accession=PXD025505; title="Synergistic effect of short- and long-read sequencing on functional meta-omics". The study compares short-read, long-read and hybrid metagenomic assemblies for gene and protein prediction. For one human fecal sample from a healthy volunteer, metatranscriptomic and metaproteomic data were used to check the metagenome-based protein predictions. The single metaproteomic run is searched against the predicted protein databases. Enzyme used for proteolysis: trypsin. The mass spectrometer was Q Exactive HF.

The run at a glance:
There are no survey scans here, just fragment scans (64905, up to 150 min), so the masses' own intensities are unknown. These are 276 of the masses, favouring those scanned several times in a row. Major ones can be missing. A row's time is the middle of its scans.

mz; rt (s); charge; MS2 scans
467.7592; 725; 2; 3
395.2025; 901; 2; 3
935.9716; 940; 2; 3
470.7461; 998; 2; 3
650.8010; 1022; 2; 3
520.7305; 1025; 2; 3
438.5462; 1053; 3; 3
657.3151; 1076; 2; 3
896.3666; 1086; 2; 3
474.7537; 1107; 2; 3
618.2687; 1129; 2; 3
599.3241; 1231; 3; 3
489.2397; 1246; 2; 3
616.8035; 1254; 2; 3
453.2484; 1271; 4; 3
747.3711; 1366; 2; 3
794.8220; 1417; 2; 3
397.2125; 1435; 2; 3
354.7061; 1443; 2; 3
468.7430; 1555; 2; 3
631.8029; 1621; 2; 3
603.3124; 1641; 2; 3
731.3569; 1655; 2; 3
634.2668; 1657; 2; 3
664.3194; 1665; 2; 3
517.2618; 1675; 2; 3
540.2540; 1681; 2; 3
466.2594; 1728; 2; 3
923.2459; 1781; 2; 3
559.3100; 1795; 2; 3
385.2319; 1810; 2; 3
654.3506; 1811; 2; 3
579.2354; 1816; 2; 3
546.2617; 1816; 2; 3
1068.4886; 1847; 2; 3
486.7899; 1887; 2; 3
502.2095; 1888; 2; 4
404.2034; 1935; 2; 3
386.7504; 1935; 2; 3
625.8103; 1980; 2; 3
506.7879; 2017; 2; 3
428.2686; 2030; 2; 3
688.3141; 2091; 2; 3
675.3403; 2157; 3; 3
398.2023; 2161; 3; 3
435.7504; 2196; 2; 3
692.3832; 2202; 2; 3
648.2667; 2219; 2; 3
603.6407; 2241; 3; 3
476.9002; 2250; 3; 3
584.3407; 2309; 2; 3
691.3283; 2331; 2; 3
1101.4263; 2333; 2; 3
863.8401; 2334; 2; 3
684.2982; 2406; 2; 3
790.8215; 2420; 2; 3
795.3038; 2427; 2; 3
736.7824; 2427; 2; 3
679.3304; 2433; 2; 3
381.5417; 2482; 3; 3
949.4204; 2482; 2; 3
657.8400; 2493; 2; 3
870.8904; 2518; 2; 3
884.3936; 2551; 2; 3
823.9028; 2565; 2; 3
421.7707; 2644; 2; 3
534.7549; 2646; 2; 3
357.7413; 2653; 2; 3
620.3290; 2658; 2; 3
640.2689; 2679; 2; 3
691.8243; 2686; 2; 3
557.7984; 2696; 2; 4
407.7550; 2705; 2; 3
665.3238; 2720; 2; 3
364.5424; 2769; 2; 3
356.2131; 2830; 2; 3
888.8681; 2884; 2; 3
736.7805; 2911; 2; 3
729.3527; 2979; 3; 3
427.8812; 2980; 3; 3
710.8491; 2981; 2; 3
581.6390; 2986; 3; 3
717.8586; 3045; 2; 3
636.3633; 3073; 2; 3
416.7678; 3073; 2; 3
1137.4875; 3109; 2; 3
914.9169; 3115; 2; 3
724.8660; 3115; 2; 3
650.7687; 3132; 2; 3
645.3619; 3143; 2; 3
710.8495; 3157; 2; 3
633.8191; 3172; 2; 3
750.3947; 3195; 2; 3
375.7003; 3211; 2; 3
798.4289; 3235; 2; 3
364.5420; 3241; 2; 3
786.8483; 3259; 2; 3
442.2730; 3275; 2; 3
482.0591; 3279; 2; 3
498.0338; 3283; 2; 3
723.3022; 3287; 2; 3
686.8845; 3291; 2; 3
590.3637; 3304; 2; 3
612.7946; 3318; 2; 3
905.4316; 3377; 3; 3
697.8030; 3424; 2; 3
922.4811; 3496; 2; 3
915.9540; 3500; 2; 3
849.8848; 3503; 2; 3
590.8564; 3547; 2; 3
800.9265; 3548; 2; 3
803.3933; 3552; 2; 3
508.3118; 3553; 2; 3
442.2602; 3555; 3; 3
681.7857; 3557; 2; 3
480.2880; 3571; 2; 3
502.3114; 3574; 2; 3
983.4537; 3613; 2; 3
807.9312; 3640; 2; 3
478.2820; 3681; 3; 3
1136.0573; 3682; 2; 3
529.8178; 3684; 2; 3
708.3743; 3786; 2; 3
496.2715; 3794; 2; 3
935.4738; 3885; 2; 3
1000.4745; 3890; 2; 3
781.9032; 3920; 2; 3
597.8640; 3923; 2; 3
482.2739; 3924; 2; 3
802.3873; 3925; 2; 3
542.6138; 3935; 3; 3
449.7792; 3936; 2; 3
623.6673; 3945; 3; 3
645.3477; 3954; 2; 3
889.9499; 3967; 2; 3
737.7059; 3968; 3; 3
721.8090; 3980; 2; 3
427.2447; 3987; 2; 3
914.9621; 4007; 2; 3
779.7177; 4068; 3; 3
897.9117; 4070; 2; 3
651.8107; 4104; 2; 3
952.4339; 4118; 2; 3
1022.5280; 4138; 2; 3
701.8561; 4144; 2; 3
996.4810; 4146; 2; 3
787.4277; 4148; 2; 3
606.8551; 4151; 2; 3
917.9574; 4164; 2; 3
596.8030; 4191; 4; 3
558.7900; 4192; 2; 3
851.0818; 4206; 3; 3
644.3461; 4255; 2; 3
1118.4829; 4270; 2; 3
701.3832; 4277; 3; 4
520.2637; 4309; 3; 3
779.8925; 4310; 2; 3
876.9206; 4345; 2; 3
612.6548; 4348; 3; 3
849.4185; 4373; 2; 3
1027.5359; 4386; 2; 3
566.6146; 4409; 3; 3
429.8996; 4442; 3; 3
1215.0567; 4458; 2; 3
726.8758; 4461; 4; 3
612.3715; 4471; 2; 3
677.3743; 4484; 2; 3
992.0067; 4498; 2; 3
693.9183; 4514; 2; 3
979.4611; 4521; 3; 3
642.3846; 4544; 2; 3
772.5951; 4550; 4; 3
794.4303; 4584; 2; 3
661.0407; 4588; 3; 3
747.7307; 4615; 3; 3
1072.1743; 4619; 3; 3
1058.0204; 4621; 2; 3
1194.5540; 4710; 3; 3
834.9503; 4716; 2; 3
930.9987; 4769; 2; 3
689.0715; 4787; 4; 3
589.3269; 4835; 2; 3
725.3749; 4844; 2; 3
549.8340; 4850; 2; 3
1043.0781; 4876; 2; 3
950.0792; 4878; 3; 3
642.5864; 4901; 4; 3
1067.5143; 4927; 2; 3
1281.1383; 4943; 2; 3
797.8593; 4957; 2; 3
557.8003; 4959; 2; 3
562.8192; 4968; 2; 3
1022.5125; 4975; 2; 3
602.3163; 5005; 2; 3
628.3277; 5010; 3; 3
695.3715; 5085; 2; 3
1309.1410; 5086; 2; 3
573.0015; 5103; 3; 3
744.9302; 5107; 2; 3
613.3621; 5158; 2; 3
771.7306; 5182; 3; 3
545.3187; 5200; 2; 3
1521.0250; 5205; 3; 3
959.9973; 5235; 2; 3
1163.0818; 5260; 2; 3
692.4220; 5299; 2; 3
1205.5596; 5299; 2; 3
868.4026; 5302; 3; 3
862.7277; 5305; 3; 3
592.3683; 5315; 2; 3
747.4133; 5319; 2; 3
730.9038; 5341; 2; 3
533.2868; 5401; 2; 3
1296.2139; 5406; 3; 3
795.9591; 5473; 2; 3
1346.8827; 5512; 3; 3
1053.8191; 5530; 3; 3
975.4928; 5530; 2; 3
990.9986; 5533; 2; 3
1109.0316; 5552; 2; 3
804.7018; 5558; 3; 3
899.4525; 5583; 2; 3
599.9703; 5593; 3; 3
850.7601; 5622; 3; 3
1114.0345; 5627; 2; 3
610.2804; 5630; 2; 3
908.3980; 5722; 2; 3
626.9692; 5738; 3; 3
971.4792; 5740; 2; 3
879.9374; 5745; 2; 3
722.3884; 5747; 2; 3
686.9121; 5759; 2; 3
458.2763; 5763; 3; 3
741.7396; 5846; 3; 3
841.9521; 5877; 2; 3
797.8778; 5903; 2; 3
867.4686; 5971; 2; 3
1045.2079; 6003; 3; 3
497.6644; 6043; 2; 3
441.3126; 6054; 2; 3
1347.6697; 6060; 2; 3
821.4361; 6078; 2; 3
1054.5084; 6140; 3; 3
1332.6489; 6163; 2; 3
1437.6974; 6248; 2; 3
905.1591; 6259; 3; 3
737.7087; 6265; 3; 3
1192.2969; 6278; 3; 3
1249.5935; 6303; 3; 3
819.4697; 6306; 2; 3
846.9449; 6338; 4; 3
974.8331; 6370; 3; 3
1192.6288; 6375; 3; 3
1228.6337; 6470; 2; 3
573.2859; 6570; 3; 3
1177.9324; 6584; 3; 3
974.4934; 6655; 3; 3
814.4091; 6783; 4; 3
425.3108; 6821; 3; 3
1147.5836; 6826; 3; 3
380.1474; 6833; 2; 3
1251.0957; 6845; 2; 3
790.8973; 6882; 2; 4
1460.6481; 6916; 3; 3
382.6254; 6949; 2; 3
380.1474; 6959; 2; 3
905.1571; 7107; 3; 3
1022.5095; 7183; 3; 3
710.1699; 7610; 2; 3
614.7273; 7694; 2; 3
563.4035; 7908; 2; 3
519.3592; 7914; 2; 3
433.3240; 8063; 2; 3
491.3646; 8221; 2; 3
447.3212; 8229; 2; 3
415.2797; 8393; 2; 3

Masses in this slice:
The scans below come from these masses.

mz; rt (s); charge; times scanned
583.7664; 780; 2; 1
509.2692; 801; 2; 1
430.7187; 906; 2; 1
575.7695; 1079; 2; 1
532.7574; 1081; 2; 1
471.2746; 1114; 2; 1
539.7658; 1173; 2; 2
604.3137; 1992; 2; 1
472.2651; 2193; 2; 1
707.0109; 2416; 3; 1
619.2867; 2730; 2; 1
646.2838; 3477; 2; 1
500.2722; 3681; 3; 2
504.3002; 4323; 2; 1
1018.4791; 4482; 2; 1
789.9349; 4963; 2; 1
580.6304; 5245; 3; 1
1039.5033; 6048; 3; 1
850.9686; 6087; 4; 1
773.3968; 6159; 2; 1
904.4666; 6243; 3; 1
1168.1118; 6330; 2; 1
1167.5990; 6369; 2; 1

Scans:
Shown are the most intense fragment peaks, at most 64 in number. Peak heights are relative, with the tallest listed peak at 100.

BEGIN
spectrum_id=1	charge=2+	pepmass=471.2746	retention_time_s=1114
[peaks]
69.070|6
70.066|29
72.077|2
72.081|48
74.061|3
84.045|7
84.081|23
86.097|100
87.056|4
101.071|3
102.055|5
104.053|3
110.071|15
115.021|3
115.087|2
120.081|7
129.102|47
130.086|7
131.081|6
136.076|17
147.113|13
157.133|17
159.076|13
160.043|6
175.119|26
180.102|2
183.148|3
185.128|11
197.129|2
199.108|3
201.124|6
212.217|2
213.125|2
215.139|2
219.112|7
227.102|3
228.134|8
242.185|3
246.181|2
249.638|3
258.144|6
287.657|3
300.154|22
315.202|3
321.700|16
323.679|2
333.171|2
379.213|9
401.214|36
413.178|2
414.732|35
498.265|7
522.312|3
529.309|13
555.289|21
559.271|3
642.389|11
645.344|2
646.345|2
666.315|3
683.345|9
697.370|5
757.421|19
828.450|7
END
Peptide call: IADLKPER [99%]
Annotated peaks:
86.097: imm L/I
401.214: y3
414.732: y7²⁺
70.066: imm P
175.119: y1
84.081: imm K-NH3
300.154: b3
757.421: y6
157.133: a2
321.700: y5²⁺
529.309: y4
185.128: b2
642.389: y5
379.213: y6²⁺
84.045: imm E-H2O
828.450: y7
102.055: imm E
242.185: int. LK
199.108: int. PE-CO
227.102: int. PE

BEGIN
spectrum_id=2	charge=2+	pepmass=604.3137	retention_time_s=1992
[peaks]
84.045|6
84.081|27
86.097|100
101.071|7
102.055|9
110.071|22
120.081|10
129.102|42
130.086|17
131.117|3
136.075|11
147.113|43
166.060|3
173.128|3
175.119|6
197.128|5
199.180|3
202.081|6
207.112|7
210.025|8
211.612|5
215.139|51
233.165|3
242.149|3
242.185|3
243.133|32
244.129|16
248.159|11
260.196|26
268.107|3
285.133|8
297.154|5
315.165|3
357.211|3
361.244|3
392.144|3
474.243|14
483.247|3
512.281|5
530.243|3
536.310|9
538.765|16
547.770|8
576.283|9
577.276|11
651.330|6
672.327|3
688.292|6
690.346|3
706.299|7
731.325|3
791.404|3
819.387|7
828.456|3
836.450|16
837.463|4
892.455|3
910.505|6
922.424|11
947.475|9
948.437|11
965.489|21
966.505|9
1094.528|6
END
Peptide call: LEEGKDFEIK [99%]
Annotated peaks:
86.097: imm L/I
215.139: a2
147.113: y1
129.102: y1-H2O
243.133: b2
84.081: imm K-NH3
260.196: y2
965.489: y8
130.086: y1-NH3
244.129: int. KD
836.450: y7
538.765: y9-H2O²⁺
474.243: y8-H2O²⁺
948.437: b8
120.081: imm F
947.475: y8-H2O
536.310: y4
102.055: imm E
547.770: y9²⁺
819.387: b7
651.330: y5
84.045: imm E-H2O
1094.528: y9
297.154: int. EGK-H2O
483.247: y8²⁺
315.165: int. EGK
242.185: y2-H2O
672.327: b6
392.144: int. DFE

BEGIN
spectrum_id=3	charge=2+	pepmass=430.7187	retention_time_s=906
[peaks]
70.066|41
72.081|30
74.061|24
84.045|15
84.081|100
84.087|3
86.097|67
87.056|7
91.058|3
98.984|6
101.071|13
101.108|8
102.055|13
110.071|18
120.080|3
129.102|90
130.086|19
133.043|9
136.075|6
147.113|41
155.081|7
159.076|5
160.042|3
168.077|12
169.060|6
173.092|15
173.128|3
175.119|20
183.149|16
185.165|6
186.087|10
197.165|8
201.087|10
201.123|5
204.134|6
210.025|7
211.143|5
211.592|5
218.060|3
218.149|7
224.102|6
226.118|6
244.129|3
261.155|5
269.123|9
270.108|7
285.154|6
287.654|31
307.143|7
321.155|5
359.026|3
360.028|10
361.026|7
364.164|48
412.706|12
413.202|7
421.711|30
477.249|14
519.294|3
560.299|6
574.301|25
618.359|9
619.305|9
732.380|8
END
Peptide call: QGTPIGC(+57.02)K [99%]
Annotated peaks:
84.081: imm K-NH3
129.102: y1-H2O
86.097: imm L/I
364.164: y3
70.066: imm P
147.113: y1
287.654: y5²⁺
421.711: precursor-H2O²⁺
574.301: y5
74.061: imm T
130.086: y1-NH3
183.149: int. PI-CO
84.045: imm Q-NH3
477.249: y4
101.071: a1
168.077: b2-H2O
186.087: b2
269.123: b3-H2O
133.043: imm C(cam)
101.108: imm K
270.108: b3-NH3
307.143: y2
169.060: b2-NH3
159.076: int. GT
211.143: int. PI
218.060: int. GC(+57.02)

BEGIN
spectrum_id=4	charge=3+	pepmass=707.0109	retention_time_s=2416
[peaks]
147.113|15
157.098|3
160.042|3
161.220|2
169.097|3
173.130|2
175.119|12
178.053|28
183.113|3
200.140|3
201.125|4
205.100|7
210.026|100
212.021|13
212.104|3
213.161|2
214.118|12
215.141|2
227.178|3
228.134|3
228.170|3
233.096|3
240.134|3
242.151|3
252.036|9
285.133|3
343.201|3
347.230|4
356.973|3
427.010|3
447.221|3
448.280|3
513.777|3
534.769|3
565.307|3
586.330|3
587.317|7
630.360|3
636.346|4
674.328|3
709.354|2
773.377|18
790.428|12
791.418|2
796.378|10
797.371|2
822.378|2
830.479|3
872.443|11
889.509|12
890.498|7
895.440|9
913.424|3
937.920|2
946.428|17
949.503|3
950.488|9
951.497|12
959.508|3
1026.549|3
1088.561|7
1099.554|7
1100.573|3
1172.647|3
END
Peptide call: VKDTEEEDFHVDQVTTVK [99%]
Annotated peaks:
946.428: y16²⁺
147.113: y1
889.509: y8
790.428: y7
587.317: y10²⁺
347.230: y3
513.777: y9²⁺
448.280: y4
228.170: b2
1026.549: y9
343.201: b3
709.354: y12²⁺
937.920: y16-NH3²⁺

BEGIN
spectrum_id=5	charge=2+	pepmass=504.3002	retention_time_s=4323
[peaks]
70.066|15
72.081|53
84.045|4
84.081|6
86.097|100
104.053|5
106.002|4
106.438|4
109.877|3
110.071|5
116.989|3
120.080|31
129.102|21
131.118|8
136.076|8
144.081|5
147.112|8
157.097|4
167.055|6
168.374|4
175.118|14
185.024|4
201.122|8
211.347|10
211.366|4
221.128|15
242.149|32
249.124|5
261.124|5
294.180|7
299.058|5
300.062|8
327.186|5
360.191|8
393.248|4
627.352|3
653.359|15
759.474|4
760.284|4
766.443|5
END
Peptide call: LQIPYVFK [95%]
Annotated peaks:
86.097: imm L/I
72.081: imm V
242.149: b2
120.080: imm F
129.102: y1-H2O
653.359: y5
70.066: imm P
136.076: imm Y
147.112: y1
360.191: int. PYV
294.180: y2
84.081: imm K-NH3
261.124: int. PY
766.443: y6
327.186: y5²⁺
393.248: y3
84.045: imm Q-NH3

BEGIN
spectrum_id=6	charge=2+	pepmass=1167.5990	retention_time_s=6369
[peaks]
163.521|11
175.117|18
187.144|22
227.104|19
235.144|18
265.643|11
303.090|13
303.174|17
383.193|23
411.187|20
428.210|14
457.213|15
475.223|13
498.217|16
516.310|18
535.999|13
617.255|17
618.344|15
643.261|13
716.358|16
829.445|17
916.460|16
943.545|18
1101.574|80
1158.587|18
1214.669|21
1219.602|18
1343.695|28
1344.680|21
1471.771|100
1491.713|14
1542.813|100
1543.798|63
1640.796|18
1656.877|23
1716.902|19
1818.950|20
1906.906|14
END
Peptide call: QEGISYIAGAELPC(+57.02)LIVNVMR via the M+1 peak [45%]; alternatively QEGISYLAGAELPC(+57.02)LIVNVMR via the M+1 peak [45%]
The I/L forms fit the peaks equally well.
Annotated peaks (top candidate):
1542.813: y14
1471.771: y13
1101.574: y9
1343.695: y11
1214.669: y10
1818.950: y16
411.187: b4-NH3
175.117: y1
1158.587: precursor-NH3²⁺
498.217: b5-NH3
618.344: y5
428.210: b4

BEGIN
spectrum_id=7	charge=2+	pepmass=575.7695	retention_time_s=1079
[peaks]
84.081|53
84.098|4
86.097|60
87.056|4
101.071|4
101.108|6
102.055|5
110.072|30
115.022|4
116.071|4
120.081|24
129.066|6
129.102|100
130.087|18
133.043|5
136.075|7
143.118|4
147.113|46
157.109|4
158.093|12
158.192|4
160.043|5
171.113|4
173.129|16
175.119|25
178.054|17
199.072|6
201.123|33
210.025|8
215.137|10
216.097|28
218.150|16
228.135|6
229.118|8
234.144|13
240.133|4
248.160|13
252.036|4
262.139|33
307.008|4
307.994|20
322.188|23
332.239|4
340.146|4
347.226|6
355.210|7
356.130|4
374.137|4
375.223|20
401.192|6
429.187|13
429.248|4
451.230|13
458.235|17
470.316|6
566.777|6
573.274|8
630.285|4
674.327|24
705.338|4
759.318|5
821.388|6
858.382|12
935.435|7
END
Peptide call: TNNFTSMHAK [99%]
Annotated peaks:
129.102: y1-H2O
84.081: imm K-NH3
147.113: y1
201.123: y2-NH3
110.072: imm H
216.097: b2
674.327: y6
120.081: imm F
130.087: y1-NH3
218.150: y2
573.274: y5
355.210: y3
935.435: y8
101.108: imm K
821.388: y7
199.072: b2-NH3
87.056: imm N

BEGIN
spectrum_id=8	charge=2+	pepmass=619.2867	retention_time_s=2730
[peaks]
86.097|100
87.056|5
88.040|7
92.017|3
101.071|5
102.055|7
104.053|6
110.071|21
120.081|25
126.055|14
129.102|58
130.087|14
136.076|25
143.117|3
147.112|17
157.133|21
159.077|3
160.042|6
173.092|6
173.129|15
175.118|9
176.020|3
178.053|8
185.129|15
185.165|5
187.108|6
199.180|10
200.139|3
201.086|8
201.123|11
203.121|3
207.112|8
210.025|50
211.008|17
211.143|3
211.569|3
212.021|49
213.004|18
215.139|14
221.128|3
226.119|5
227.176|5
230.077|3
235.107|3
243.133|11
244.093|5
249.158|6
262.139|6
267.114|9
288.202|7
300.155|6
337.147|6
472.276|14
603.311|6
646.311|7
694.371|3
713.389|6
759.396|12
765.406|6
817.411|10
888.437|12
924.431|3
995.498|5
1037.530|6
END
Peptide call: DNNEAFATLDK [95%]
Annotated peaks:
86.097: imm L/I
129.102: y1-H2O
120.081: imm F
147.112: y1
130.087: y1-NH3
102.055: imm E
88.040: a1
765.406: y7
262.139: y2
87.056: imm N
230.077: b2
694.371: y6

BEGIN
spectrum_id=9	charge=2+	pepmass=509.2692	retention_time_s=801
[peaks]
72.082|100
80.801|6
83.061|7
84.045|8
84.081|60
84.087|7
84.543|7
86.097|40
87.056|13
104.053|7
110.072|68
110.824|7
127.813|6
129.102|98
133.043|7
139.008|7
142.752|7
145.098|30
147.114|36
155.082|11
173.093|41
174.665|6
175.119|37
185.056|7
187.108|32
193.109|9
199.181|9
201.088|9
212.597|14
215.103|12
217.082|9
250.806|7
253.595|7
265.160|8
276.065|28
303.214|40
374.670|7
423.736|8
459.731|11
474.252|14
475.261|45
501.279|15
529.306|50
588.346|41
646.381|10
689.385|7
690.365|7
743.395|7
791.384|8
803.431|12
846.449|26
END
Peptide call: VDNTLGDRK [99%]
Annotated peaks:
72.082: imm V
129.102: y1-H2O
84.081: imm K-NH3
475.261: y4
588.346: y5
86.097: imm L/I
303.214: y2
147.114: y1
187.108: a2
87.056: imm N
803.431: y7
215.103: b2
459.731: y8²⁺
689.385: y6

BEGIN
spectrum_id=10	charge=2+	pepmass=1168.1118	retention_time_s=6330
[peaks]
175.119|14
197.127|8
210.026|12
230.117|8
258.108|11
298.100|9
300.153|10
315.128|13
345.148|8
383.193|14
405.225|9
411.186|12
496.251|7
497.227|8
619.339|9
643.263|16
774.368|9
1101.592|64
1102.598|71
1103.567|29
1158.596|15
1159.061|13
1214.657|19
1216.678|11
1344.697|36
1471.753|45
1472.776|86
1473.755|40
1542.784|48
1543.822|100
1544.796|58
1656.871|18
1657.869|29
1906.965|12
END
Peptide call: QEGISYIAGAELPC(+57.02)LIVNVMR via the M+2 peak [45%]; alternatively QEGISYLAGAELPC(+57.02)LIVNVMR via the M+2 peak [45%]
The I/L forms fit the peaks equally well.
Annotated peaks (top candidate):
1102.598: y9 M+1
1101.592: y9
1542.784: y14
1471.753: y13
1214.657: y10
1158.596: precursor-NH3²⁺
175.119: y1
315.128: b3
411.186: b4-NH3
258.108: b2
300.153: int. EGI
774.368: b7-NH3
298.100: b3-NH3
405.225: y3
497.227: b5-H2O
230.117: a2

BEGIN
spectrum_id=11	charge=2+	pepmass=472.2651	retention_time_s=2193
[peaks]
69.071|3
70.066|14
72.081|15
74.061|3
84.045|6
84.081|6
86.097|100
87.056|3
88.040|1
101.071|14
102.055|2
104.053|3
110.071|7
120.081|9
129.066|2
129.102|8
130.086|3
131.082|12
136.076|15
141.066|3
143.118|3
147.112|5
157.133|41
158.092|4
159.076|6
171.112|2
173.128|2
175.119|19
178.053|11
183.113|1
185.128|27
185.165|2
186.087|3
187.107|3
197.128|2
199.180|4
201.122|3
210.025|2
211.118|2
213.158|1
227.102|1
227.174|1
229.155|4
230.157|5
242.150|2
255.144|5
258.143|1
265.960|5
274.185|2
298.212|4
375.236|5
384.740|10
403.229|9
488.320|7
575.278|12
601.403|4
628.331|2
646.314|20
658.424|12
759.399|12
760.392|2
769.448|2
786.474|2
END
Peptide call: AIIAGDIDR [98%]
Annotated peaks:
86.097: imm L/I
157.133: a2
185.128: b2
646.314: y6
175.119: y1
101.071: int. AG-CO
575.278: y5
759.399: y7
403.229: y3
199.180: int. II-CO
298.212: b3
158.092: y1-NH3
129.066: int. AG
242.150: int. IAG
227.174: int. II
88.040: imm D

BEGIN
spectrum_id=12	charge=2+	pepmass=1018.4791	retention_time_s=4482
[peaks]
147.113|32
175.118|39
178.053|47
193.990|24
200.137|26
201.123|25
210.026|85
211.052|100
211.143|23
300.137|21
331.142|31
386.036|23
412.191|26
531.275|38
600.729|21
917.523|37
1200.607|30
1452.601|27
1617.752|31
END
Peptide call: no confident match

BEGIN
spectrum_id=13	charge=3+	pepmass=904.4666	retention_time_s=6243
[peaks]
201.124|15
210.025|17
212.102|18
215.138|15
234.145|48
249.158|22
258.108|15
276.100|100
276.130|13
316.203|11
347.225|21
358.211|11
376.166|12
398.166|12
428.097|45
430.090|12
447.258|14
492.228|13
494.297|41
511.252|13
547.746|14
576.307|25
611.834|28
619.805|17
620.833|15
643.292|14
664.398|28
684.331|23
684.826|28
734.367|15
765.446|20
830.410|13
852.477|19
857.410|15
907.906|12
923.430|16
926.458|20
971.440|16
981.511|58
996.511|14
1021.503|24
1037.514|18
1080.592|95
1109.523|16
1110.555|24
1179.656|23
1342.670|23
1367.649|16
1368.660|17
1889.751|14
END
Peptide call: NPADLKWDAVGAEYVVESTGLFLSK via the M+2 peak [99%]
Annotated peaks:
1080.592: y10
981.511: y9
234.145: y2
494.297: y4
664.398: y6
1110.555: b10
1179.656: y11
684.331: b13²⁺
347.225: y3
765.446: y7
852.477: y8
212.102: b2
1368.660: b13 M+1
619.805: b12²⁺
923.430: b8-NH3
1367.649: b13
201.124: int. LS
258.108: int. GAE
511.252: b5
398.166: b4

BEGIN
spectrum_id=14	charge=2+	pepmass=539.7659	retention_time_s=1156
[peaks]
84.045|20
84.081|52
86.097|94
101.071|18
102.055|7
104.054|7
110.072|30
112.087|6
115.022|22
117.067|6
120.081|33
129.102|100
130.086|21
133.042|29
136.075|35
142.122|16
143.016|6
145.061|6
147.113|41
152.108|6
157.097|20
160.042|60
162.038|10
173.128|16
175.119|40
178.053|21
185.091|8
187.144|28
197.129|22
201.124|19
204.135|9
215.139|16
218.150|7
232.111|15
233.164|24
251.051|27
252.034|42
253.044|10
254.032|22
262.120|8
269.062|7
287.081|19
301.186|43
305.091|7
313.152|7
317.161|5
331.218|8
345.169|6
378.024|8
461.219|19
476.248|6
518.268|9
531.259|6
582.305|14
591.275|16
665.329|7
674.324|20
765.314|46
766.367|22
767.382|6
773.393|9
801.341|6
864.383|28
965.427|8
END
Peptide call: LTVC(+71.04)DNSGAK [90%]
Annotated peaks:
129.102: y1-H2O
86.097: imm L/I
84.081: imm K-NH3
765.314: y7
147.113: y1
187.144: a2
864.383: y8
197.129: b2-H2O
130.086: y1-NH3
201.124: y2-NH3
215.139: b2
591.275: y6
965.427: y9
218.150: y2
476.248: y5
531.259: precursor-NH3²⁺

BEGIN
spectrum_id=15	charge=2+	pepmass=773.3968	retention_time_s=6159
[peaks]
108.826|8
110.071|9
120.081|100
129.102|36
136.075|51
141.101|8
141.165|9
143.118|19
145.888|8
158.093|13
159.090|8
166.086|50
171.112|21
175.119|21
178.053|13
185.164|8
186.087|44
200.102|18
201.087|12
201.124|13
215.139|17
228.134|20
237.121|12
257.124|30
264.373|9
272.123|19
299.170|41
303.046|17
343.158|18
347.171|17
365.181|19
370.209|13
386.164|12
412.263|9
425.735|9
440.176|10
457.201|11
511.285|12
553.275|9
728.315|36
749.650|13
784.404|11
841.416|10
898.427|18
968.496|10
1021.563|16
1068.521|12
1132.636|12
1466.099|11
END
Peptide call: NAAEAAEAIGIGLQAF [99%]
Annotated peaks:
120.081: imm F
166.086: y1
186.087: b2
299.170: int. GLQ
728.315: b8
257.124: b3
171.112: int. IG
228.134: int. GIG
272.123: int. AAE
143.118: int. IG-CO
365.181: y3
898.427: b10
343.158: int. AAEA
200.102: int. QA
347.171: y3-H2O
370.209: int. GLQA
158.093: a2
237.121: y2
1068.521: b12
386.164: b4
201.087: int. AE
457.201: b5
440.176: b5-NH3
841.416: b9

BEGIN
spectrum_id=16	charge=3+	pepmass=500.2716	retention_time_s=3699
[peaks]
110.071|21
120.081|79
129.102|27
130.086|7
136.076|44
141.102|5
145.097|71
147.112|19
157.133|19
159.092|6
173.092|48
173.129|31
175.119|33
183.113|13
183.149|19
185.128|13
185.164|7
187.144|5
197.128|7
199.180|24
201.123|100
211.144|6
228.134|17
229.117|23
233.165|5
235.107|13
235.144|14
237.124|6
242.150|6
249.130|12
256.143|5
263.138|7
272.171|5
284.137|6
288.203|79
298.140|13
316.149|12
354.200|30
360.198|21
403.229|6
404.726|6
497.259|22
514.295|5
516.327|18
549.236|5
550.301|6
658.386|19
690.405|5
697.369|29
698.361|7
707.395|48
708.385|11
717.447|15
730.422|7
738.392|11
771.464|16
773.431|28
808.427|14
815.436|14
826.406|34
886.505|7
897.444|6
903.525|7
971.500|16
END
Peptide call: DLSIVYTPLHGAGR [99%]
Annotated peaks:
201.123: a2
707.395: y7
136.076: imm Y
175.119: y1
354.200: y7²⁺
229.117: b2
497.259: y5
360.198: y4
110.071: imm H
971.500: y9
808.427: y8
298.140: b3-H2O
249.130: y5²⁺
316.149: b3
404.726: y8²⁺

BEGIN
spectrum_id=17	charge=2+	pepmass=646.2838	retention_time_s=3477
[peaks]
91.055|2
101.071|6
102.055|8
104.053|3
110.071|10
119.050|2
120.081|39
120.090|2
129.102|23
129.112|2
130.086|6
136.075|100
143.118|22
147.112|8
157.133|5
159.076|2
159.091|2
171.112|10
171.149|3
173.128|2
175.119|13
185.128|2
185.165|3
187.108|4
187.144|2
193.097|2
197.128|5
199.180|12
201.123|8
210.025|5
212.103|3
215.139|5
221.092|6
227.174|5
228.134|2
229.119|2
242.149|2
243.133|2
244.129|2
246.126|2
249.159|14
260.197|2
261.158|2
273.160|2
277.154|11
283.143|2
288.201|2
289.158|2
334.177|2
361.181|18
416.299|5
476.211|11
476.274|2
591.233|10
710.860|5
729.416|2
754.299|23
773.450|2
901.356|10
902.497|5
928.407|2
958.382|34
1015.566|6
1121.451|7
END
Peptide call: GLYGFYDDGER [99%]
Annotated peaks:
136.075: imm Y
120.081: imm F
958.382: y8
754.299: y6
143.118: a2
361.181: y3
249.159: int. LY-CO
175.119: y1
476.211: y4
277.154: int. LY
591.233: y5
171.112: b2
901.356: y7
102.055: imm E
1121.451: y9
221.092: int. YG
193.097: int. YG-CO
334.177: b3
129.112: imm R

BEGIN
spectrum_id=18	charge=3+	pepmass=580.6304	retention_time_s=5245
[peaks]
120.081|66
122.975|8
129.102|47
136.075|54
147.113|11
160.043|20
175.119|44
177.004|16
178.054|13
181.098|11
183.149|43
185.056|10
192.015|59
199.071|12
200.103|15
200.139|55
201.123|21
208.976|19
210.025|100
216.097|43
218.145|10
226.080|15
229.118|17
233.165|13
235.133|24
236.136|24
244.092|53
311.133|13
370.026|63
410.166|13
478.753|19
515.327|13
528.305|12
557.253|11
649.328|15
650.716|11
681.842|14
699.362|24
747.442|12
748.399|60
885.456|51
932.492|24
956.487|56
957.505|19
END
Peptide call: NEVEQAIAHVETLMR [99%]
Annotated peaks:
748.399: y6
956.487: y8
244.092: b2
885.456: y7
175.119: y1
216.097: a2
699.362: y12²⁺
478.753: y8²⁺
226.080: b2-H2O
649.328: y5

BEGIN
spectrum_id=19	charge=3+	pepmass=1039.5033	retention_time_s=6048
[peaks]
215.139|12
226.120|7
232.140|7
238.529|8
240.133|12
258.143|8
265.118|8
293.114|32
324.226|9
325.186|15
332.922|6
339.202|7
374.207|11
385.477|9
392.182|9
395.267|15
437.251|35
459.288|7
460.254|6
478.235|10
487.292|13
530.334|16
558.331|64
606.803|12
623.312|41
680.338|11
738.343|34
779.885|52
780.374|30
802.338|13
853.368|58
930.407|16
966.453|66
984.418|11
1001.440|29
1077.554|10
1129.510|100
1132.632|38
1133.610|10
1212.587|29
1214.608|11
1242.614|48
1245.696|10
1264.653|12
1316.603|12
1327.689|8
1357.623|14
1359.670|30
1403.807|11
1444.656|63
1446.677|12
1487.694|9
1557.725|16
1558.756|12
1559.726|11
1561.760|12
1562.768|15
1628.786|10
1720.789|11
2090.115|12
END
Peptide call: YPLLAPGNSGQNFQAISDIYIDDADYVR via the M+1 peak [98%]
Annotated peaks:
1129.510: y9
966.453: y8
558.331: b5
1444.656: y12
853.368: y7
1242.614: y10
623.312: y5
437.251: y3
738.343: y6
1359.670: b13
1212.587: b12
1557.725: y13
530.334: a5
395.267: int. PLLA
1357.623: y11
487.292: b4
1558.756: b15
374.207: b3
1628.786: y14
324.226: int. PLL
392.182: int. DIY
226.120: int. APG
339.202: int. LAPG
460.254: int. FQAI

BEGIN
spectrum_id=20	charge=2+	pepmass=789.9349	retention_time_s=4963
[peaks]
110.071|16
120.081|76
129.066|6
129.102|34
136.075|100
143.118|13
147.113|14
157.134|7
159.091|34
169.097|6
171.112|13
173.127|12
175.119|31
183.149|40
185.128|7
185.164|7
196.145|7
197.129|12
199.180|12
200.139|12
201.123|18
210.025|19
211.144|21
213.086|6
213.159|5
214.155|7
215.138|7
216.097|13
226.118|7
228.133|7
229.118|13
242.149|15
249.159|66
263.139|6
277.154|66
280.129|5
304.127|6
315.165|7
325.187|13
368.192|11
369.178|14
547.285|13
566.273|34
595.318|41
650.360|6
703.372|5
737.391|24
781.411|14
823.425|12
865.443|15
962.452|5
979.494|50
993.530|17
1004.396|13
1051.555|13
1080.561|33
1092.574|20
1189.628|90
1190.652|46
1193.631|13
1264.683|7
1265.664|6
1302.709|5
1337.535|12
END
Peptide call: YLLPINQSFLNTR [99%]
Annotated peaks:
136.075: imm Y
1189.628: y10
120.081: imm F
277.154: b2
249.159: a2
979.494: y8
595.318: y10²⁺
183.149: int. LP-CO
175.119: y1
737.391: y6
211.144: int. LP
1092.574: y9
865.443: y7
325.187: int. PIN
216.097: int. QS
200.139: int. IN-CO
228.133: int. IN
650.360: y5
1302.709: y11

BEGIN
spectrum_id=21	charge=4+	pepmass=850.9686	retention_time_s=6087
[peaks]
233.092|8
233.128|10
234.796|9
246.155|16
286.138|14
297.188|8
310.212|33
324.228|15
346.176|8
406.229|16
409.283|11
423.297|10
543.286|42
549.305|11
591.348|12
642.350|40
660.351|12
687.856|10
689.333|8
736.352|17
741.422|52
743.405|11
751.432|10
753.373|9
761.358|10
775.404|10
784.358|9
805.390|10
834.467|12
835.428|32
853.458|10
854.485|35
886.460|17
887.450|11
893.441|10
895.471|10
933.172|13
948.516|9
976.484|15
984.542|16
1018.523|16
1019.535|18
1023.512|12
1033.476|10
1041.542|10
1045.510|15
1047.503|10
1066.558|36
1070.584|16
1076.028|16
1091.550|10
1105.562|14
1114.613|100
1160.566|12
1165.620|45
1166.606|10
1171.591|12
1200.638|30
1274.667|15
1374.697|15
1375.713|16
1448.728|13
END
Peptide call: IPLVVDNTFATPYLVRPIEYGADIVVHSATK via the M+2 peak [90%]
Annotated peaks:
1114.613: y20²⁺
741.422: y7
543.286: y5
642.350: y6
310.212: int. PLV
1200.638: y22²⁺
406.229: y4
984.542: y18²⁺
1070.584: b10
324.228: b3
834.467: b8-H2O
743.405: y20³⁺
549.305: y11²⁺
423.297: b4
751.432: b7

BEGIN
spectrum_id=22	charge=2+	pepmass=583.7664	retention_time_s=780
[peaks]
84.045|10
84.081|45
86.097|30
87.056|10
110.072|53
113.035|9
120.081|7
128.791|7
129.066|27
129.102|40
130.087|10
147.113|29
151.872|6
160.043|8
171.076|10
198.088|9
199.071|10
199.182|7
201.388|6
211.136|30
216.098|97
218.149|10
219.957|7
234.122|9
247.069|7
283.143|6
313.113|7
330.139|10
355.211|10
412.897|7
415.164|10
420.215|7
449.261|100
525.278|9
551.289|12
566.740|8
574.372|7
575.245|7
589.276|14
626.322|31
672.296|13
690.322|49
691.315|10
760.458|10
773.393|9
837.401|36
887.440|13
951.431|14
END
Against scan 7, this peptide measures about 15.99 Da heavier. Shared peaks include that scan's b2, y1, y2 and y3. Shifted by that mass: that scan's y5 to 589.276, y6 to 690.322, y7 to 837.401, y8 to 951.431.
Peptide call: TNNFTSM(+15.99)HAK [99%]
Annotated peaks:
216.098: b2
110.072: imm H
690.322: y6
84.081: imm K-NH3
129.102: y1-H2O
837.401: y7
626.322: y6-CH4SO
147.113: y1
589.276: y5
951.431: y8
887.440: y8-CH4SO
87.056: imm N
218.149: y2
199.071: b2-NH3
330.139: b3
130.087: y1-NH3
355.211: y3
773.393: y7-CH4SO
198.088: b2-H2O
525.278: y5-CH4SO
313.113: b3-NH3
120.081: imm F
575.245: precursor-NH3²⁺

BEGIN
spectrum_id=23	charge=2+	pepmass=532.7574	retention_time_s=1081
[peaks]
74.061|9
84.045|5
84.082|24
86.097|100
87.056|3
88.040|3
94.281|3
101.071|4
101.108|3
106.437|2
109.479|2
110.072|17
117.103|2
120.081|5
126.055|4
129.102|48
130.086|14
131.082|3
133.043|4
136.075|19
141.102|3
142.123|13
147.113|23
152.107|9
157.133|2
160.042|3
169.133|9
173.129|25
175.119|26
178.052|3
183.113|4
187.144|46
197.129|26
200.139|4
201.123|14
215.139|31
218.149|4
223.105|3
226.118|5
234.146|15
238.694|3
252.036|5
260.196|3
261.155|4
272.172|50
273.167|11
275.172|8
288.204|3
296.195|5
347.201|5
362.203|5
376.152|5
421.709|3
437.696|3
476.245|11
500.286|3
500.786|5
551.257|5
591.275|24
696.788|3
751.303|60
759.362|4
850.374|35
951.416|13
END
Relative to scan 14, this peptide measures about 14.02 Da lighter. Shared peaks include scan 14's b2, y1, y2, y5 and y6. Moved by the same mass: scan 14's y7 to 751.303, y8 to 850.374, y9 to 951.416.
Peptide call: LTVC(+57.02)DNSGAK [99%]
Annotated peaks:
86.097: imm L/I
751.303: y7
129.102: y1-H2O
187.144: a2
850.374: y8
215.139: b2
197.129: b2-H2O
591.275: y6
84.082: imm K-NH3
147.113: y1
130.086: y1-NH3
201.123: y2-NH3
951.416: y9
476.245: y5
74.061: imm T
275.172: y3
296.195: b3-H2O
362.203: y4
376.152: y7²⁺
200.139: y2-H2O
218.149: y2
133.043: imm C(cam)
88.040: imm D
101.108: imm K
87.056: imm N

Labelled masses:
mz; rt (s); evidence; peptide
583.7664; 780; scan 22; TNNFTSM(+15.99)HAK
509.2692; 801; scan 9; VDNTLGDRK
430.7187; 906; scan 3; QGTPIGC(+57.02)K
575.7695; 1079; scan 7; TNNFTSMHAK
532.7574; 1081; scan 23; LTVC(+57.02)DNSGAK
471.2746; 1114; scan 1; IADLKPER
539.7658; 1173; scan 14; LTVC(+71.04)DNSGAK
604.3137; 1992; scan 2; LEEGKDFEIK
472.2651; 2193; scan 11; AIIAGDIDR
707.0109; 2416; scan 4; VKDTEEEDFHVDQVTTVK
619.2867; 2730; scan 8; DNNEAFATLDK
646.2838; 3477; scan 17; GLYGFYDDGER
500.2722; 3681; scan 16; DLSIVYTPLHGAGR
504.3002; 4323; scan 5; LQIPYVFK
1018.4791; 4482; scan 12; unknown
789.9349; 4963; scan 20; YLLPINQSFLNTR
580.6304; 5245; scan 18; NEVEQAIAHVETLMR
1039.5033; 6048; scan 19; YPLLAPGNSGQNFQAISDIYIDDADYVR via the M+1 peak
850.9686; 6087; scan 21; IPLVVDNTFATPYLVRPIEYGADIVVHSATK via the M+2 peak
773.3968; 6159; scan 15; NAAEAAEAIGIGLQAF
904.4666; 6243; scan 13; NPADLKWDAVGAEYVVESTGLFLSK via the M+2 peak
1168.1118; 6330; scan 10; QEGISYIAGAELPC(+57.02)LIVNVMR via the M+2 peak (I or L uncertain)
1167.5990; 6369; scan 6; QEGISYIAGAELPC(+57.02)LIVNVMR via the M+1 peak (I or L uncertain)